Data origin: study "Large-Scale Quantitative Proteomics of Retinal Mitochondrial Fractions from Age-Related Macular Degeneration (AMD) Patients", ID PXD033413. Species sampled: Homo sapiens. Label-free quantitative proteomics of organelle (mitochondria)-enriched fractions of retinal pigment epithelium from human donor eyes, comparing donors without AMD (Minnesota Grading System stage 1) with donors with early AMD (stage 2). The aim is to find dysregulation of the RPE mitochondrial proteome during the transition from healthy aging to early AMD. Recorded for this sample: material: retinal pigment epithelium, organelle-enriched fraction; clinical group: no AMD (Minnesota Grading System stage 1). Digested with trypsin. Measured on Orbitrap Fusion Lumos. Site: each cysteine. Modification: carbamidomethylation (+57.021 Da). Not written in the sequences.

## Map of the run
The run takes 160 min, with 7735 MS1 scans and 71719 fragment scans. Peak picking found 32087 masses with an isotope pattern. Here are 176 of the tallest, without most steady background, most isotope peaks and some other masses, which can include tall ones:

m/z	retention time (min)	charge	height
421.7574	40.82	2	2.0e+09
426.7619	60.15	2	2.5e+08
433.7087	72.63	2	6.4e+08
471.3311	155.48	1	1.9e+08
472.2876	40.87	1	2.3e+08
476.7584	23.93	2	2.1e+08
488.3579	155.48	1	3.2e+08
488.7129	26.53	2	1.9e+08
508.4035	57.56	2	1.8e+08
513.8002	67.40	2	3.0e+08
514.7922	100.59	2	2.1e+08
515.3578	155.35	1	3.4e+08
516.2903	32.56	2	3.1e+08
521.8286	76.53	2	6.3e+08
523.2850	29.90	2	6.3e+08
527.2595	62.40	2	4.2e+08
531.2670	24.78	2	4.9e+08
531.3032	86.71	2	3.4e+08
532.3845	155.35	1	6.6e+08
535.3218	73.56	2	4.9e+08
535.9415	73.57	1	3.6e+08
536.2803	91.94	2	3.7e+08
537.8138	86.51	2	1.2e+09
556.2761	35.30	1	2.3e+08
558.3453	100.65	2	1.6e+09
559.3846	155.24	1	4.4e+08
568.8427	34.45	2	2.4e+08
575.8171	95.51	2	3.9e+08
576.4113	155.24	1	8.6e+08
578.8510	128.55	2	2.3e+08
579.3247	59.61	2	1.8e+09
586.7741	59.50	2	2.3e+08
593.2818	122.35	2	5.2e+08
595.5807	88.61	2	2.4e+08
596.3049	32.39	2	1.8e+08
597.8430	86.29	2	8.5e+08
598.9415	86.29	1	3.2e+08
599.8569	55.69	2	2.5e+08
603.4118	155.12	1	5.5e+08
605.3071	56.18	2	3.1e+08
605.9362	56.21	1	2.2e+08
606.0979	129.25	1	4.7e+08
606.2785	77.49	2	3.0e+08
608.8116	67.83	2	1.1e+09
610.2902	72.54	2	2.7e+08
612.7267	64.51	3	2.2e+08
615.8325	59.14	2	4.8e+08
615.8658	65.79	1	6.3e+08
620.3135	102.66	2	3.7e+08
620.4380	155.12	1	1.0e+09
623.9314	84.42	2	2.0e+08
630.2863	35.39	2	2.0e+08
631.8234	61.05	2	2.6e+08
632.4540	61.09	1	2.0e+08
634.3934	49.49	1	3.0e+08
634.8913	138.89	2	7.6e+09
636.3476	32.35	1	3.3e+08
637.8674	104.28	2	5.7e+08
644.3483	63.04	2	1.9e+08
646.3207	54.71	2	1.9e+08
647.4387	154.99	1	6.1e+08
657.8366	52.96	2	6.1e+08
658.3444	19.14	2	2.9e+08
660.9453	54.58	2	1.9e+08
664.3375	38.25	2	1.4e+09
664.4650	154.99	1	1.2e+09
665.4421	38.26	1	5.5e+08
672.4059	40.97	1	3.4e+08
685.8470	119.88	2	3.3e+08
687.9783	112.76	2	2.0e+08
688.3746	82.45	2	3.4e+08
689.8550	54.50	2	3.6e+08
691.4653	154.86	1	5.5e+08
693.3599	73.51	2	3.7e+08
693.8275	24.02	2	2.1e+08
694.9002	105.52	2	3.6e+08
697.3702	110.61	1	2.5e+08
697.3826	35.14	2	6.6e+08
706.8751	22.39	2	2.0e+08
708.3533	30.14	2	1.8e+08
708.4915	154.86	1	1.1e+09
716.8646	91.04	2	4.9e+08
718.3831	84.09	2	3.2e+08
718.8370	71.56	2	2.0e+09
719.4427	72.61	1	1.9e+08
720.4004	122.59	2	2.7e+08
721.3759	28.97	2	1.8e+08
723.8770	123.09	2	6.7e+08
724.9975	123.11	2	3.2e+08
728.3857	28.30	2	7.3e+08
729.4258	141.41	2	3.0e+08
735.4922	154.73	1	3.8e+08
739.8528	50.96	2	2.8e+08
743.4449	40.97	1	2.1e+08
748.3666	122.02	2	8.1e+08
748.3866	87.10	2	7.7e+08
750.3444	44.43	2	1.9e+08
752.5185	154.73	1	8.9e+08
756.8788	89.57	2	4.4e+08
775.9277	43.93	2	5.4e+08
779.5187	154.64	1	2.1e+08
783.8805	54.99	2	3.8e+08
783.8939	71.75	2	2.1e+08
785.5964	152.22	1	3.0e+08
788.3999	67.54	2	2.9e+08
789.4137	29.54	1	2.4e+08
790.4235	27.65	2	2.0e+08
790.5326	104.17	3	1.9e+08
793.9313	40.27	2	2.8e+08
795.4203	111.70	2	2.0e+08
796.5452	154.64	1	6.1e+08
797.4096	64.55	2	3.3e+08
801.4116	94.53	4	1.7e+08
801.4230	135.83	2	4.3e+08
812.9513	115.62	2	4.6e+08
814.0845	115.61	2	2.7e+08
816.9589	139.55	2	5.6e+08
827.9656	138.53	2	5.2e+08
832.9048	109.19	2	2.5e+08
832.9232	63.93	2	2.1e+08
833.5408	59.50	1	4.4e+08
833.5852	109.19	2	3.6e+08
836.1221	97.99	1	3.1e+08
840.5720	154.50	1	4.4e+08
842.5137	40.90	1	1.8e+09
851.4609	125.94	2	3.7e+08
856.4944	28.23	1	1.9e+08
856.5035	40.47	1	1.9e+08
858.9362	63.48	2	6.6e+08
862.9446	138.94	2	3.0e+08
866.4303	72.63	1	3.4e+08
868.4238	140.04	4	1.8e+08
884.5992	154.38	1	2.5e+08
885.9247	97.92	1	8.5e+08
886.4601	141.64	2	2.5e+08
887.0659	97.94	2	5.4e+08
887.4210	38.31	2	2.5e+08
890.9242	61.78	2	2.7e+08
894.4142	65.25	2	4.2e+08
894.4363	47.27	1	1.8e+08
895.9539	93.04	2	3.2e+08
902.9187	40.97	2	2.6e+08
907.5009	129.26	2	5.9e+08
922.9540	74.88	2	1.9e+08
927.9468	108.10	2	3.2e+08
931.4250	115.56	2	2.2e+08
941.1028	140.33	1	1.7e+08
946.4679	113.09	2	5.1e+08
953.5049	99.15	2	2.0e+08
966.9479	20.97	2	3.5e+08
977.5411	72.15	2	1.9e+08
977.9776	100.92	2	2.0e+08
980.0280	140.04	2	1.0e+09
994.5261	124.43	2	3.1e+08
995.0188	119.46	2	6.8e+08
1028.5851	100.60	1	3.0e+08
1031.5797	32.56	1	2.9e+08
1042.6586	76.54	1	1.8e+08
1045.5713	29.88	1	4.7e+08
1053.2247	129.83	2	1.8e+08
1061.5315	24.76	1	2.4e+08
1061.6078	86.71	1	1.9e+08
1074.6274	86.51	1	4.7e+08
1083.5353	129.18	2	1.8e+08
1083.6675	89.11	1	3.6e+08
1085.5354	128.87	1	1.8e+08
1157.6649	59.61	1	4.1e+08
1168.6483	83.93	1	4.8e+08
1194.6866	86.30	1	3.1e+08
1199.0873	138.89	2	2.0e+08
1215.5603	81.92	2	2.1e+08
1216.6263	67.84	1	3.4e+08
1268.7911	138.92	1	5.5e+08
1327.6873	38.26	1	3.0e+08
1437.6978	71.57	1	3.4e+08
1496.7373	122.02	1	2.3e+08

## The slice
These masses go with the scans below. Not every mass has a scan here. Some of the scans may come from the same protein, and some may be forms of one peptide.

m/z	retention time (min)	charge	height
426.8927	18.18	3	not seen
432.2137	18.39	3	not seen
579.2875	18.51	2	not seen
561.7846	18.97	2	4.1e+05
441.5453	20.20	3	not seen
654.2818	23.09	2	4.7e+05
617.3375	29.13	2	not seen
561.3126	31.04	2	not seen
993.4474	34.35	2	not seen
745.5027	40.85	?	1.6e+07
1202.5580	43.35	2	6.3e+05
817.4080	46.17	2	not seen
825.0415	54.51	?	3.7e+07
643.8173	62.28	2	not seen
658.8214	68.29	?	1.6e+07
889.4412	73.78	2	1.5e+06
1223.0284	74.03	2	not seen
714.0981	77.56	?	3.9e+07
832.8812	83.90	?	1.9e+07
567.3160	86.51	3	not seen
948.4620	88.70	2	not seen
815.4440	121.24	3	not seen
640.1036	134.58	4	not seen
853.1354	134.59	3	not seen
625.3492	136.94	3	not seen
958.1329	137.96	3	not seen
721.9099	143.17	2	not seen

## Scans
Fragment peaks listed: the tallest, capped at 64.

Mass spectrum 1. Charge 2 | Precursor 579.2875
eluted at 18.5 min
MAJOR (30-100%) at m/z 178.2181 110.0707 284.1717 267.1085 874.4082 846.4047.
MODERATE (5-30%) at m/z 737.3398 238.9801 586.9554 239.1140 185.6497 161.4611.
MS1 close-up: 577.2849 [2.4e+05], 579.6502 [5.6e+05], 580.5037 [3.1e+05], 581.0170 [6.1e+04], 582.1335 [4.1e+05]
Fragment assignments: 110.0707: immonium H, 239.1140: a2, 267.1085: b2, 284.1717: y2, 737.3398: b6, 846.4047: a7, 874.4082: b7
Match: HEEEIVHHK
P(correct): 0.65
Competing matches: something unlisted (0.35)
Protein: ATPase inhibitor, mitochondrial (ATP5IF1, Q9UII2), if the peptide is right

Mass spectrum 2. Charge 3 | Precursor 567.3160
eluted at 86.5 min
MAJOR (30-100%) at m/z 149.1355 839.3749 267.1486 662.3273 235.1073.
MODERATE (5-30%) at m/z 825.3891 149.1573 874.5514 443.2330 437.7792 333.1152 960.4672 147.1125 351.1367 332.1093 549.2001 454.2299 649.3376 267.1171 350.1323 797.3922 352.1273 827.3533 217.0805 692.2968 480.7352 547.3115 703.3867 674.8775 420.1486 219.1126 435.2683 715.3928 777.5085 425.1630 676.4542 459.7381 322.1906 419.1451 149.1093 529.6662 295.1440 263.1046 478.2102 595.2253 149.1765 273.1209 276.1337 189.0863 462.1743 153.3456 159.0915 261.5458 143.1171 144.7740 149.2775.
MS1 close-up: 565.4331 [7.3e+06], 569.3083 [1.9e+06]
Fragment assignments: 322.1906: y2, 435.2683: y3, 437.7792: y7²⁺, 662.3273: b6, 676.4542: y5, 777.5085: y6, 797.3922: a7, 825.3891: b7, 874.5514: y7
Match: RFDVSGYPTLKIFR via the M+1 peak
P(correct): 0.90
Protein: Protein disulfide-isomerase A4 (PDIA4, P13667)

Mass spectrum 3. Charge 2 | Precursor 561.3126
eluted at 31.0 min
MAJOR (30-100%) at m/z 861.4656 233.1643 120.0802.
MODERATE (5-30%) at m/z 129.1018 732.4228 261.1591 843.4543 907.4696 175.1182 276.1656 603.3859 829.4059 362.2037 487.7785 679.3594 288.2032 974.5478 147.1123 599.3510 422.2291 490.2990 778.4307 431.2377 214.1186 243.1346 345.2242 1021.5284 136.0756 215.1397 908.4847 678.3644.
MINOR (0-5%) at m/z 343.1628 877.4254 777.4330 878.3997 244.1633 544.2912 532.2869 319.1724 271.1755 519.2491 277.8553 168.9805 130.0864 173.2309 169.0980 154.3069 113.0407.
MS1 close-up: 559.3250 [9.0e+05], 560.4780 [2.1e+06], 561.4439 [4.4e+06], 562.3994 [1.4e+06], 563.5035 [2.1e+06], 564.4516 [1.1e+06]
Fragment assignments: 120.0802: immonium F, 129.1018: y1-H2O, 130.0864: y1-NH3, 147.1123: y1, 215.1397: int. IE-CO, 233.1643: a2, 243.1346: int. IE, 261.1591: b2, 362.2037: y4, 422.2291: y8-H2O²⁺, 431.2377: y8²⁺, 487.7785: y9²⁺, 490.2990: y5, 519.2491: b4, 603.3859: y6, 732.4228: y7, 843.4543: y8-H2O, 861.4656: y8, 974.5478: y9
Match: FIEELKGGTK
P(correct): 0.99
Protein: Protein OS-9 (OS9, Q13438)

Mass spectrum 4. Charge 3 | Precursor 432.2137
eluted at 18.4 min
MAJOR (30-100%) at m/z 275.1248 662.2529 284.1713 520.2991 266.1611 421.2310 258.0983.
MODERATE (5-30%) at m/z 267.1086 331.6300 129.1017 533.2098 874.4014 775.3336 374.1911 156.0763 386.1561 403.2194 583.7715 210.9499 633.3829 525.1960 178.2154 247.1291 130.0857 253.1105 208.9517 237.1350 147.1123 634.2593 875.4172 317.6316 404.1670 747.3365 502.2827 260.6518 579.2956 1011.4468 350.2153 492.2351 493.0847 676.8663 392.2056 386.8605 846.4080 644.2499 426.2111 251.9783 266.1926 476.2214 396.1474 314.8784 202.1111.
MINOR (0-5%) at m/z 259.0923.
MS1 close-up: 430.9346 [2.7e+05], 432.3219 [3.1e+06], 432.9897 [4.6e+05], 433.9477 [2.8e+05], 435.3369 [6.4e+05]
Fragment assignments: 129.1017: y1-H2O, 130.0857: y1-NH3, 147.1123: y1, 237.1350: int. VH, 247.1291: a2, 259.0923: int. EE, 260.6518: y4²⁺, 266.1611: y2-H2O, 267.1086: b4²⁺, 275.1248: b2, 284.1713: y2, 331.6300: b5²⁺, 350.2153: int. IVH, 374.1911: int. VHH, 386.1561: b3-H2O, 403.2194: y3-H2O, 404.1670: b3, 421.2310: y3, 426.2111: p-H2O³⁺, 520.2991: y4, 525.1960: int. HEEE, 533.2098: b4, 633.3829: y5, 634.2593: a5, 662.2529: b5, 747.3365: a6, 775.3336: b6, 846.4080: a7, 874.4014: b7
Match: HHEEEIVHHK
P(correct): 0.99
Protein: ATPase inhibitor, mitochondrial (ATP5IF1, Q9UII2)

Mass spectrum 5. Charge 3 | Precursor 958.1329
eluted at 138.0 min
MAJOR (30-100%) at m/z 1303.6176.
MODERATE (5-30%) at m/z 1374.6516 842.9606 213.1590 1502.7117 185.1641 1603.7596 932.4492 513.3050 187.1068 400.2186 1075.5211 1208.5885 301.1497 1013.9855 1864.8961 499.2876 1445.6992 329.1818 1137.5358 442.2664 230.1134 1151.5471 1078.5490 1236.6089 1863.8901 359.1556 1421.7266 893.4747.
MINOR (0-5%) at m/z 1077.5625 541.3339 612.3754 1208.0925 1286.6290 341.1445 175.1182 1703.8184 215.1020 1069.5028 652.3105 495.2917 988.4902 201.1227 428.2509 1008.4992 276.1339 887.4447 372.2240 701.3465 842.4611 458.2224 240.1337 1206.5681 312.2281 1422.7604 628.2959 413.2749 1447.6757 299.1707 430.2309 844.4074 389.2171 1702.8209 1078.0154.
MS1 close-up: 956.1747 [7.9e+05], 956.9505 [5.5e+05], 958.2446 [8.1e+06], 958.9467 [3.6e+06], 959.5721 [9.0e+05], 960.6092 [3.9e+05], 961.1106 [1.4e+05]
Fragment assignments: 175.1182: y1, 187.1068: a2, 215.1020: b2, 341.1445: b4-H2O, 359.1556: b4, 389.2171: int. LFQ, 430.2309: a5, 458.2224: b5, 499.2876: y4-NH3, 628.2959: int. PDTEGK, 893.4747: y7, 932.4492: y16²⁺, 1008.4992: y8, 1013.9855: y17²⁺, 1069.5028: y18-NH3²⁺, 1078.0154: y18²⁺, 1137.5358: y9, 1151.5471: y19²⁺, 1208.0925: y20²⁺, 1208.5885: y20²⁺ isotope, 1236.6089: y10, 1421.7266: y12, 1863.8901: y16, 1864.8961: b17
Match: DVSGVLFQYPDTEGKVEDFTELVER
P(correct): 0.99
Protein: Glycine dehydrogenase (decarboxylating), mitochondrial (GLDC, P23378)
Probable co-eluting peptide: VIVTGAAPMSTSVMTFFR [z=2] - 213.1590: b2, 312.2281: b3, 413.2749: b4, 541.3339: b6, 612.3754: b7, 701.3465: y5, 887.4447: y7, 988.4902: y8, 1075.5211: y9, 1206.5681: y10, 1303.6176: y11, 1374.6516: y12, 1445.6992: y13, 1502.7117: y14, 1603.7596: y15, 1702.8209: y16

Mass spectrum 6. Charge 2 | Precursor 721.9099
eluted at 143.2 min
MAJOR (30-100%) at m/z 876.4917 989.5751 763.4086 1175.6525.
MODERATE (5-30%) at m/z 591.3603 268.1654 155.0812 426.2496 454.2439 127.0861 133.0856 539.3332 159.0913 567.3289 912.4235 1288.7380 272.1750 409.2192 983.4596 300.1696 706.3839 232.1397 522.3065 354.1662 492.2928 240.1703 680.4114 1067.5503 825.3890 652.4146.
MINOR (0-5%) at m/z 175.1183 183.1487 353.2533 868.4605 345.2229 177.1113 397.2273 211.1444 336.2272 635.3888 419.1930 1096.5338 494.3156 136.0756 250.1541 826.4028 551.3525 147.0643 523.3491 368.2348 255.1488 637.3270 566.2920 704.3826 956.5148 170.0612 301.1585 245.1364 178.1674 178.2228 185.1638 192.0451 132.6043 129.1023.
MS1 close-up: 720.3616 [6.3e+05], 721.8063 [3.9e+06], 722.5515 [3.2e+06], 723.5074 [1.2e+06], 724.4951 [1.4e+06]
Fragment assignments: none made
Match: no confident match

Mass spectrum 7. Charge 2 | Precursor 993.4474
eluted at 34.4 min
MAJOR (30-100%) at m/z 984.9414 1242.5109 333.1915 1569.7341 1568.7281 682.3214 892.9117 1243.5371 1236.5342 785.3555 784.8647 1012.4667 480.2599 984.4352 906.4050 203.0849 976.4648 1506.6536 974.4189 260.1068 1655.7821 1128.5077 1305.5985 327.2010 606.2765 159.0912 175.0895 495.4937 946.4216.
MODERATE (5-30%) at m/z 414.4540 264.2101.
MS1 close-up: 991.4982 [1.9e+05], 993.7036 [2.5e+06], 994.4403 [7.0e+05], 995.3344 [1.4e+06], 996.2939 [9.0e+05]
Fragment assignments: 159.0912: immonium W, 175.0895: a2, 203.0849: b2, 260.1068: b3, 327.2010: int. PTK, 333.1915: y2, 480.2599: y3, 682.3214: y5, 784.8647: y13²⁺, 974.4189: b10, 984.4352: p-H2O²⁺, 984.9414: p-NH3²⁺, 1012.4667: y8, 1242.5109: y10, 1506.6536: b15, 1568.7281: y13, 1569.7341: y13 isotope, 1655.7821: y14
Match: MAGASPTKDDSKDSDFWK
P(correct): 0.99
Protein: Protein OS-9 (OS9, Q13438)

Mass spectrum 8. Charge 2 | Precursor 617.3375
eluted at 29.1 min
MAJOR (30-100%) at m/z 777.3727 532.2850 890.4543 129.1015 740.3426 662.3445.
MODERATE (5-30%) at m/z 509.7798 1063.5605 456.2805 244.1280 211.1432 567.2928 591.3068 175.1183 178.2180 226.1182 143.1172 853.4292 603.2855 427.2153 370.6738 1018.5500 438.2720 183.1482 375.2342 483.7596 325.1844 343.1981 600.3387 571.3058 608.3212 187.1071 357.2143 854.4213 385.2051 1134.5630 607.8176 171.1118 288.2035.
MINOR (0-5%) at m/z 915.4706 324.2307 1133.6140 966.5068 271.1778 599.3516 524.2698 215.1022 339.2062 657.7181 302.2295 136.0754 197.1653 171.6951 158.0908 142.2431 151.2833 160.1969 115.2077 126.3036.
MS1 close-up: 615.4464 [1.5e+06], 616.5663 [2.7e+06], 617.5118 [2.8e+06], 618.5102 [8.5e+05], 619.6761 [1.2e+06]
Fragment assignments: 143.1172: a2, 158.0908: y1-NH3, 171.1118: b2, 175.1183: y1, 370.6738: y6²⁺, 427.2153: y7²⁺, 483.7596: y8²⁺, 532.2850: y9²⁺, 603.2855: y5, 740.3426: y6, 853.4292: y7, 966.5068: y8, 1063.5605: y9
Match: AVPLIHQEGNR
P(correct): 0.99
Protein: AH receptor-interacting protein (AIP, O00170)
Probable co-eluting peptide: VDKLDASESLR [z=2] - 215.1022: b2, 288.2035: y2, 343.1981: b3, 375.2342: y3, 456.2805: b4, 571.3058: b5, 591.3068: y5, 662.3445: y6, 777.3727: y7, 890.4543: y8, 1018.5500: y9

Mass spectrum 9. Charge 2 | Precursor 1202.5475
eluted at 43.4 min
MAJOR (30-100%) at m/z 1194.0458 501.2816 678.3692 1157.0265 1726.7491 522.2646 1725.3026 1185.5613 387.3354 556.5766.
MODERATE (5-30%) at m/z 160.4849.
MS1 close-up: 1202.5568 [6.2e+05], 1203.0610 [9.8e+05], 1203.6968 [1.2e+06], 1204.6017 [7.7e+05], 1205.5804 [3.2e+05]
Fragment assignments: 522.2646: y4, 678.3692: y5, 1185.5613: y9-H2O, 1194.0458: p-NH3²⁺, 1726.7491: b15
Match: MSPHSLTCVTSSHWDRPYSR
P(correct): 0.60
Competing matches: something unlisted (0.40)
Protein: Glycine dehydrogenase (decarboxylating), mitochondrial (GLDC, P23378), if the peptide is right

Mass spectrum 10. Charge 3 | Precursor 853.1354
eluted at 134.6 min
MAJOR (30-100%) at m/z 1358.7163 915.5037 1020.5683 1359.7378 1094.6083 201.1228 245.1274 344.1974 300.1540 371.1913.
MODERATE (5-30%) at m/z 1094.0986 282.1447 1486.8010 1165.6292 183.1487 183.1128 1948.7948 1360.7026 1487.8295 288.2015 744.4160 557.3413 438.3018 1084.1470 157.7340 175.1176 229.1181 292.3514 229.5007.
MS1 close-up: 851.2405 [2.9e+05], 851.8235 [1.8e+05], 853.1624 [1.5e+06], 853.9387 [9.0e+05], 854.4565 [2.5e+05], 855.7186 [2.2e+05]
Fragment assignments: 175.1176: y1, 201.1228: a2, 229.1181: b2, 245.1274: int. FP, 282.1447: b3-H2O, 300.1540: b3, 344.1974: int. PFV, 371.1913: b4, 557.3413: y5, 915.5037: y15²⁺, 1020.5683: y17²⁺, 1094.0986: y18²⁺, 1094.6083: y18²⁺ isotope, 1358.7163: y11, 1486.8010: y12
Match: EVAAFPLPFVKPENKFWPTIAR
P(correct): 0.90
Protein: Glycine dehydrogenase (decarboxylating), mitochondrial (GLDC, P23378)

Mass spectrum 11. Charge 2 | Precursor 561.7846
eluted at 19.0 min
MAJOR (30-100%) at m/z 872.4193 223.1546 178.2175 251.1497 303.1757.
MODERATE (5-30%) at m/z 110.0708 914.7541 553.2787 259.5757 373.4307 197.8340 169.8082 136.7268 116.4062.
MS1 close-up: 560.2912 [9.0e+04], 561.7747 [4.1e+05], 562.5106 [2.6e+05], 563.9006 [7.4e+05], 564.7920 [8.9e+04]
Fragment assignments: 110.0708: immonium H, 223.1546: a2, 251.1497: b2, 303.1757: y2, 553.2787: p-NH3²⁺, 872.4193: y8
Match: HIGPGDKDQR
P(correct): 0.60
Competing matches: something unlisted (0.40)
Protein: Glycine dehydrogenase (decarboxylating), mitochondrial (GLDC, P23378), if the peptide is right

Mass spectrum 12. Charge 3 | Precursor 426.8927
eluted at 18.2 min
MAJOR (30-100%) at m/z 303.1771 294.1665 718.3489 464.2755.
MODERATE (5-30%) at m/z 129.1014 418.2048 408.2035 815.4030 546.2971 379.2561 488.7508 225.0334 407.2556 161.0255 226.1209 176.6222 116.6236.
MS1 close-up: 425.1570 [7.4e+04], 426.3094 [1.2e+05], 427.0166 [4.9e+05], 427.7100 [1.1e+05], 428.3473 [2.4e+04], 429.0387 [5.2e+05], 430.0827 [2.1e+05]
Fragment assignments: 294.1665: b2, 303.1771: y2, 379.2561: a3, 407.2556: b3, 408.2035: y7²⁺, 418.2048: y3, 464.2755: b4, 488.7508: b9²⁺, 546.2971: y4, 718.3489: y6, 815.4030: y7
Match: RHIGPGDKDQR
P(correct): 0.99
Protein: Glycine dehydrogenase (decarboxylating), mitochondrial (GLDC, P23378)

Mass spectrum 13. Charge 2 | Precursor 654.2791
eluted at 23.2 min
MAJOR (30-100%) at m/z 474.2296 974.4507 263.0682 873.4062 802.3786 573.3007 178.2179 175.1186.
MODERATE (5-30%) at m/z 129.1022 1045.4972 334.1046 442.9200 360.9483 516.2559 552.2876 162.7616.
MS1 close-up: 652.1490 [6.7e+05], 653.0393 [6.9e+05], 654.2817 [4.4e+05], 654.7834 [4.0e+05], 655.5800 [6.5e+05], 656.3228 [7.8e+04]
Fragment assignments: 175.1186: y1, 263.0682: b2, 334.1046: b3, 474.2296: y4, 573.3007: y5, 802.3786: y7, 873.4062: y8, 974.4507: y9, 1045.4972: y10
Match: M[Oxidation]DATANDVPSDR
P(correct): 0.99
Protein: Protein disulfide-isomerase A4 (PDIA4, P13667)

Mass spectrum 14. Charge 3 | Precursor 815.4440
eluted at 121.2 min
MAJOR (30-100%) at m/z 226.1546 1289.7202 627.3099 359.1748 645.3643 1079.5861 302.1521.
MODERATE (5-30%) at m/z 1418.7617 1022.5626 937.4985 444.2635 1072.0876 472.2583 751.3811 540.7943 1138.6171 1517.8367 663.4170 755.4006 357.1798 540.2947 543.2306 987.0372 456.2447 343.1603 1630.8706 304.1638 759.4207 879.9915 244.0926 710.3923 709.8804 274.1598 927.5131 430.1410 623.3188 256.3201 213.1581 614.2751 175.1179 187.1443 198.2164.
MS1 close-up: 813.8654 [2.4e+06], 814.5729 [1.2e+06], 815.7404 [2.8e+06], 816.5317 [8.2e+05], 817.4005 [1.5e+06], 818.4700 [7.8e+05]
Fragment assignments: 175.1179: y1, 304.1638: y2, 359.1748: y5²⁺, 540.2947: y4-NH3, 709.8804: y12²⁺, 759.4207: y13²⁺, 927.5131: b9, 1418.7617: y12, 1517.8367: y13
Match: ARAPLPSAYVPPLSLPPCPRER
P(correct): 0.60
Competing matches: something unlisted (0.40)
Protein: Putative Dresden prostate carcinoma protein 2 (HMGN2P46, Q86SG4), if the peptide is right

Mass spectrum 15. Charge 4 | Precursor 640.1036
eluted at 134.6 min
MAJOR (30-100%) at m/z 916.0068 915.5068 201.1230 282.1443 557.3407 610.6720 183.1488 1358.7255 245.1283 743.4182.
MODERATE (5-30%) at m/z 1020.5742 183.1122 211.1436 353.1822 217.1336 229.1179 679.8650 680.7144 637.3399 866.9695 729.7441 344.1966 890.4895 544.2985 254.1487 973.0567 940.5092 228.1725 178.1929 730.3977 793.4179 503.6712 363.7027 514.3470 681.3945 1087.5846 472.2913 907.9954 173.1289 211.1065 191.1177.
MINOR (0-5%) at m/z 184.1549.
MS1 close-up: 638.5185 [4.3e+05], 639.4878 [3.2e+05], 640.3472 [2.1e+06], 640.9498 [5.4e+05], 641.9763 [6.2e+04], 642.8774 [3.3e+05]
Same neutral mass as scan 10, at another charge and at about the same time. Shared peaks include scan 10's b2, y5, y11, y15²⁺ and y17²⁺.
Fragment assignments: 183.1488: int. PL-CO, 201.1230: a2, 211.1065: b2-H2O, 211.1436: int. PL, 217.1336: int. FP-CO, 228.1725: int. VK, 229.1179: b2, 245.1283: int. FP, 282.1443: b3-H2O, 344.1966: int. PFV, 353.1822: b4-H2O, 363.7027: y6-NH3²⁺, 472.2913: int. PFVK, 557.3407: y5, 610.6720: y15³⁺, 679.8650: y11²⁺, 680.7144: y17³⁺, 729.7441: y18³⁺, 743.4182: y6, 890.4895: y7, 907.9954: b16²⁺, 915.5068: y15²⁺, 916.0068: y15²⁺ isotope, 1020.5742: y17²⁺, 1358.7255: y11
Match: EVAAFPLPFVKPENKFWPTIAR
P(correct): 0.90
Protein: Glycine dehydrogenase (decarboxylating), mitochondrial (GLDC, P23378)

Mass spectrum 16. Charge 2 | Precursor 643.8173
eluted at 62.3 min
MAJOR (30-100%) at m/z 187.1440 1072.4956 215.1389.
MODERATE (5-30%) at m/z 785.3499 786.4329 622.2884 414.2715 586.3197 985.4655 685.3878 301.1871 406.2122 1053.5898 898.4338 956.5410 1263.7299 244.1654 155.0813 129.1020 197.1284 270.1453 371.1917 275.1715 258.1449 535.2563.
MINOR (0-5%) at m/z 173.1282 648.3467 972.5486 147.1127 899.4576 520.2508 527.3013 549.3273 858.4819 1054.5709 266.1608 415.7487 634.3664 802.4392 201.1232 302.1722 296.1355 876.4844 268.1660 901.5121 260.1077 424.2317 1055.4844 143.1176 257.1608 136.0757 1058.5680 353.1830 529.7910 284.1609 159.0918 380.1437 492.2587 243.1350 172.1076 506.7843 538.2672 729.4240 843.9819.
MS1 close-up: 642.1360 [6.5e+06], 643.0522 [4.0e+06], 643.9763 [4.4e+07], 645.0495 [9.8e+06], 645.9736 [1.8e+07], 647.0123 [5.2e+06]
Fragment assignments: 129.1020: y1-H2O, 136.0757: immonium Y, 147.1127: y1, 173.1282: int. LS-CO, 187.1440: a2, 197.1284: b2-H2O, 201.1232: int. LS, 215.1389: b2, 257.1608: y2-H2O, 258.1449: y2-NH3, 260.1077: int. MQ, 275.1715: y2, 284.1609: b3-H2O, 302.1722: b3, 371.1917: b4-H2O, 380.1437: int. YSE, 406.2122: y3, 535.2563: y4, 622.2884: y5, 785.3499: y6, 898.4338: y7, 985.4655: y8, 1072.4956: y9
Match: TLSSLYSEMQK
P(correct): 0.99
Protein: Osteopetrosis-associated transmembrane protein 1 (OSTM1, Q86WC4)
Probable co-eluting peptide: EIGTHKPLPGITVGDIGPK [z=3] - 243.1350: b2, 244.1654: y2, 301.1871: y3, 414.2715: y4, 586.3197: y6, 685.3878: y7, 786.4329: y8, 956.5410: y10, 1053.5898: y11, 1263.7299: y13

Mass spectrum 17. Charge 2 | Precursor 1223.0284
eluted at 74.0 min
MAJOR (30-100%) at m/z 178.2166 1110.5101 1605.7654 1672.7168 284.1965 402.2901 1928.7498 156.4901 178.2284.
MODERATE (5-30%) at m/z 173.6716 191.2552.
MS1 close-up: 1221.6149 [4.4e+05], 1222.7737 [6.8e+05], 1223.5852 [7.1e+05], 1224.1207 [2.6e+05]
Fragment assignments: 1110.5101: y10, 1672.7168: y16
Match: [Gln->pyro-Glu]-QSPGTSMTPSSGSFPSAYDQQSSK
P(correct): 0.60
Competing matches: something unlisted (0.40)
Protein: Phosphorylase b kinase regulatory subunit alpha, skeletal muscle isoform (PHKA1, P46020), if the peptide is right

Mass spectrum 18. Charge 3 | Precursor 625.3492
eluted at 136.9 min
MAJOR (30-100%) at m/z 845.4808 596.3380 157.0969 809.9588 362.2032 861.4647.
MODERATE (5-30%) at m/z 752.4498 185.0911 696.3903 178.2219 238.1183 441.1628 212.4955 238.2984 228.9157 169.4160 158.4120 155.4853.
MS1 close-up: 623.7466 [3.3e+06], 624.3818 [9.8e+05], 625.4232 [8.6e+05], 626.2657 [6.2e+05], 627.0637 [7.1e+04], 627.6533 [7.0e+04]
Fragment assignments: 157.0969: a2, 185.0911: b2, 238.1183: b3-H2O, 362.2032: y4, 596.3380: y16³⁺, 752.4498: y13²⁺, 809.9588: y14²⁺, 845.4808: y15²⁺, 861.4647: y8
Match: SPADLIRFIEELKGGTK
P(correct): 0.90
Protein: Protein OS-9 (OS9, Q13438)

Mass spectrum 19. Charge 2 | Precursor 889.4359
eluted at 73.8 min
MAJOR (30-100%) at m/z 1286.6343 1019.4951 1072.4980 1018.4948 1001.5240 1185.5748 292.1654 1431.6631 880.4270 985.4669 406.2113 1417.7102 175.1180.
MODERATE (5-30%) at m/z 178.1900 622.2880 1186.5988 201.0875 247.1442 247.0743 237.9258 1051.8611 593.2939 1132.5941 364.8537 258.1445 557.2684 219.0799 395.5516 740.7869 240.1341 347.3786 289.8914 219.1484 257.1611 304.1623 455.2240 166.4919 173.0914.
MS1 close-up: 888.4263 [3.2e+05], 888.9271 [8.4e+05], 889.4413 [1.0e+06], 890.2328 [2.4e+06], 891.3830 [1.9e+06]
Compared with scan 16, the neutral mass is about 491.24 Da heavier. Recurring here: that scan's y3, y5, y8 and y9.
Fragment assignments: 173.0914: a2, 201.0875: b2, 257.1611: y2-H2O, 258.1445: y2-NH3, 406.2113: y3, 593.2939: b5, 622.2880: y5, 985.4669: y8, 1072.4980: y9, 1185.5748: y10, 1286.6343: y11
Match: EAYKTLSSLYSEMQK
P(correct): 0.99
Protein: Osteopetrosis-associated transmembrane protein 1 (OSTM1, Q86WC4)

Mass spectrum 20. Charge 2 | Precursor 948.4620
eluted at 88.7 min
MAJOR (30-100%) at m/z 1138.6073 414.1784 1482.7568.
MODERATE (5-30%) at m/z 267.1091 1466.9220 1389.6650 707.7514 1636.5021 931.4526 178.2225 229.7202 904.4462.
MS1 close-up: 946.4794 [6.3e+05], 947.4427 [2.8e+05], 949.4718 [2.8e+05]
Fragment assignments: 267.1091: b2, 414.1784: b3, 1138.6073: y11, 1482.7568: y14
Match: EHFASWPGTPAPILGCR
P(correct): 0.60
Competing matches: something unlisted (0.40)
Protein: Protein crumbs homolog 2 (CRB2, Q5IJ48), if the peptide is right

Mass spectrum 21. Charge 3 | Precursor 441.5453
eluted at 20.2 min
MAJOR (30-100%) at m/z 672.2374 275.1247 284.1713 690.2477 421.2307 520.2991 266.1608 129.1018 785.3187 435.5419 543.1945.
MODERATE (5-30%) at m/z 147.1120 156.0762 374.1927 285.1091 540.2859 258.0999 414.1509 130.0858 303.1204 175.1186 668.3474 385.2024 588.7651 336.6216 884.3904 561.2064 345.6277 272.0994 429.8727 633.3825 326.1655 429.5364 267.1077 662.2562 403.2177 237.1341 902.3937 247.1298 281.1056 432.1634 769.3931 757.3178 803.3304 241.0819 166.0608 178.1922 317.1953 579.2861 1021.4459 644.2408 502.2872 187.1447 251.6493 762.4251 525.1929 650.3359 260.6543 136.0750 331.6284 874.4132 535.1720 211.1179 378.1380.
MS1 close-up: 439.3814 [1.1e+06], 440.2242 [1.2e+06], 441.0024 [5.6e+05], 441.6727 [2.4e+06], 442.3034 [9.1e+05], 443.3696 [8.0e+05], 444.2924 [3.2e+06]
Compared with scan 4, the neutral mass is about 27.99 Da heavier. Shared peaks include that scan's y1, y2, y3, y4, y4²⁺ and y5. Moved by the same mass, divided by the ion's charge: that scan's b2 to 303.1204, b3 to 432.1634, b4 to 561.2064, b4²⁺ to 281.1056, b5 to 690.2477.
Fragment assignments: 129.1018: y1-H2O, 130.0858: y1-NH3, 147.1120: y1, 166.0608: b1, 211.1179: y3²⁺, 237.1341: int. VH, 260.6543: y4²⁺, 266.1608: y2-H2O, 267.1077: int. HE, 272.0994: b4-H2O²⁺, 275.1247: a2, 281.1056: b4²⁺, 284.1713: y2, 285.1091: b2-H2O, 303.1204: b2, 317.1953: y5²⁺, 336.6216: b5-H2O²⁺, 345.6277: b5²⁺, 374.1927: int. VHH, 403.2177: y3-H2O, 414.1509: b3-H2O, 421.2307: y3, 432.1634: b3, 435.5419: p-H2O³⁺, 502.2872: y4-H2O, 520.2991: y4, 525.1929: int. HEEE, 543.1945: b4-H2O, 561.2064: b4, 579.2861: y9²⁺, 588.7651: b9²⁺, 633.3825: y5, 662.2562: a5, 672.2374: b5-H2O, 690.2477: b5, 762.4251: y6, 785.3187: b6-H2O, 803.3304: b6, 884.3904: b7-H2O, 902.3937: b7, 1021.4459: b8-H2O
Match: [Formyl]-HHEEEIVHHK
P(correct): 0.90
Protein: ATPase inhibitor, mitochondrial (ATP5IF1, Q9UII2)

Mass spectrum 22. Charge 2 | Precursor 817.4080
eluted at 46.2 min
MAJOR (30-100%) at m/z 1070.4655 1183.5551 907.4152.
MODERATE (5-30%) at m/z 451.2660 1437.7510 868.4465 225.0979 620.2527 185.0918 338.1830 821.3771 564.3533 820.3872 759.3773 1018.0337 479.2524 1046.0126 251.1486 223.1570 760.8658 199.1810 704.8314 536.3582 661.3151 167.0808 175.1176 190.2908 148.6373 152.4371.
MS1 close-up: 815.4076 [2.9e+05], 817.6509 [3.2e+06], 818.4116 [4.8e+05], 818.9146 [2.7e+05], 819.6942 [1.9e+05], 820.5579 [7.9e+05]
Fragment assignments: 175.1176: y1, 199.1810: a2, 223.1570: int. HI-CO, 225.0979: int. SH, 251.1486: int. HI, 338.1830: int. LSH, 451.2660: b4, 536.3582: a5, 564.3533: b5, 620.2527: y5, 760.8658: y13²⁺, 820.3872: y7, 907.4152: y8, 1070.4655: y9, 1183.5551: y10
Match: ILSHIYSSLGCNNR
P(correct): 0.99
Protein: Phosphorylase b kinase regulatory subunit alpha, skeletal muscle isoform (PHKA1, P46020)

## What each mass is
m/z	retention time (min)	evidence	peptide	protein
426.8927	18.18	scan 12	RHIGPGDKDQR	GLDC
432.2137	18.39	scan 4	HHEEEIVHHK	ATP5IF1
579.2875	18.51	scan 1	HEEEIVHHK (uncertain)	ATP5IF1, if the peptide is right
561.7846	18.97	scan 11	HIGPGDKDQR (uncertain)	GLDC, if the peptide is right
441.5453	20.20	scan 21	[Formyl]-HHEEEIVHHK	ATP5IF1
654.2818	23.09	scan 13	M[Oxidation]DATANDVPSDR	PDIA4
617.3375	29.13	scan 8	AVPLIHQEGNR	AIP
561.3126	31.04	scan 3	FIEELKGGTK	OS9
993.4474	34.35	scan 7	MAGASPTKDDSKDSDFWK	OS9
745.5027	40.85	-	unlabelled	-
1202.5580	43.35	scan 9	MSPHSLTCVTSSHWDRPYSR (uncertain)	GLDC, if the peptide is right
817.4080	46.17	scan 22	ILSHIYSSLGCNNR	PHKA1
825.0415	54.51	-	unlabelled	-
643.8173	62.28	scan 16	TLSSLYSEMQK	OSTM1
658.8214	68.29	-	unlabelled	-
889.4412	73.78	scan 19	EAYKTLSSLYSEMQK	OSTM1
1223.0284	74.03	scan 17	[Gln->pyro-Glu]-QSPGTSMTPSSGSFPSAYDQQSSK (uncertain)	PHKA1, if the peptide is right
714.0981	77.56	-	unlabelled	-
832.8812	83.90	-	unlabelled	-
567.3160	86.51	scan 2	RFDVSGYPTLKIFR via the M+1 peak	PDIA4
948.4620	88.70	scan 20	EHFASWPGTPAPILGCR (uncertain)	CRB2, if the peptide is right
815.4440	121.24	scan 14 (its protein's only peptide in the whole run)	ARAPLPSAYVPPLSLPPCPRER (uncertain)	HMGN2P46, if the peptide is right (rests on one peptide)
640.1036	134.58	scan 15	EVAAFPLPFVKPENKFWPTIAR	GLDC
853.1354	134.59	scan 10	EVAAFPLPFVKPENKFWPTIAR	GLDC
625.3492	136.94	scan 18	SPADLIRFIEELKGGTK	OS9
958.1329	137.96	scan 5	DVSGVLFQYPDTEGKVEDFTELVER	GLDC
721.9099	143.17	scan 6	unlabelled	-

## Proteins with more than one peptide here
- Scans 2 and 13: 2 peptides of Protein disulfide-isomerase A4 (PDIA4, P13667). These scans cover residues 246-259 and 583-594 of its 645 residues.
- Scans 3, 7 and 18: 3 peptides of Protein OS-9 (OS9, Q13438). These scans cover residues 296-313 and 361-377 of its 667 residues.
- Scans 5, 10, 12 and 15: 3 peptides of Glycine dehydrogenase (decarboxylating), mitochondrial (GLDC, P23378). These scans cover residues 66-76, 258-282 and 967-988 of its 1020 residues. Scans 9 and 11 may belong here too.
- Scans 16 and 19: 2 peptides of Osteopetrosis-associated transmembrane protein 1 (OSTM1, Q86WC4). These scans cover residues 226-240 of its 334 residues.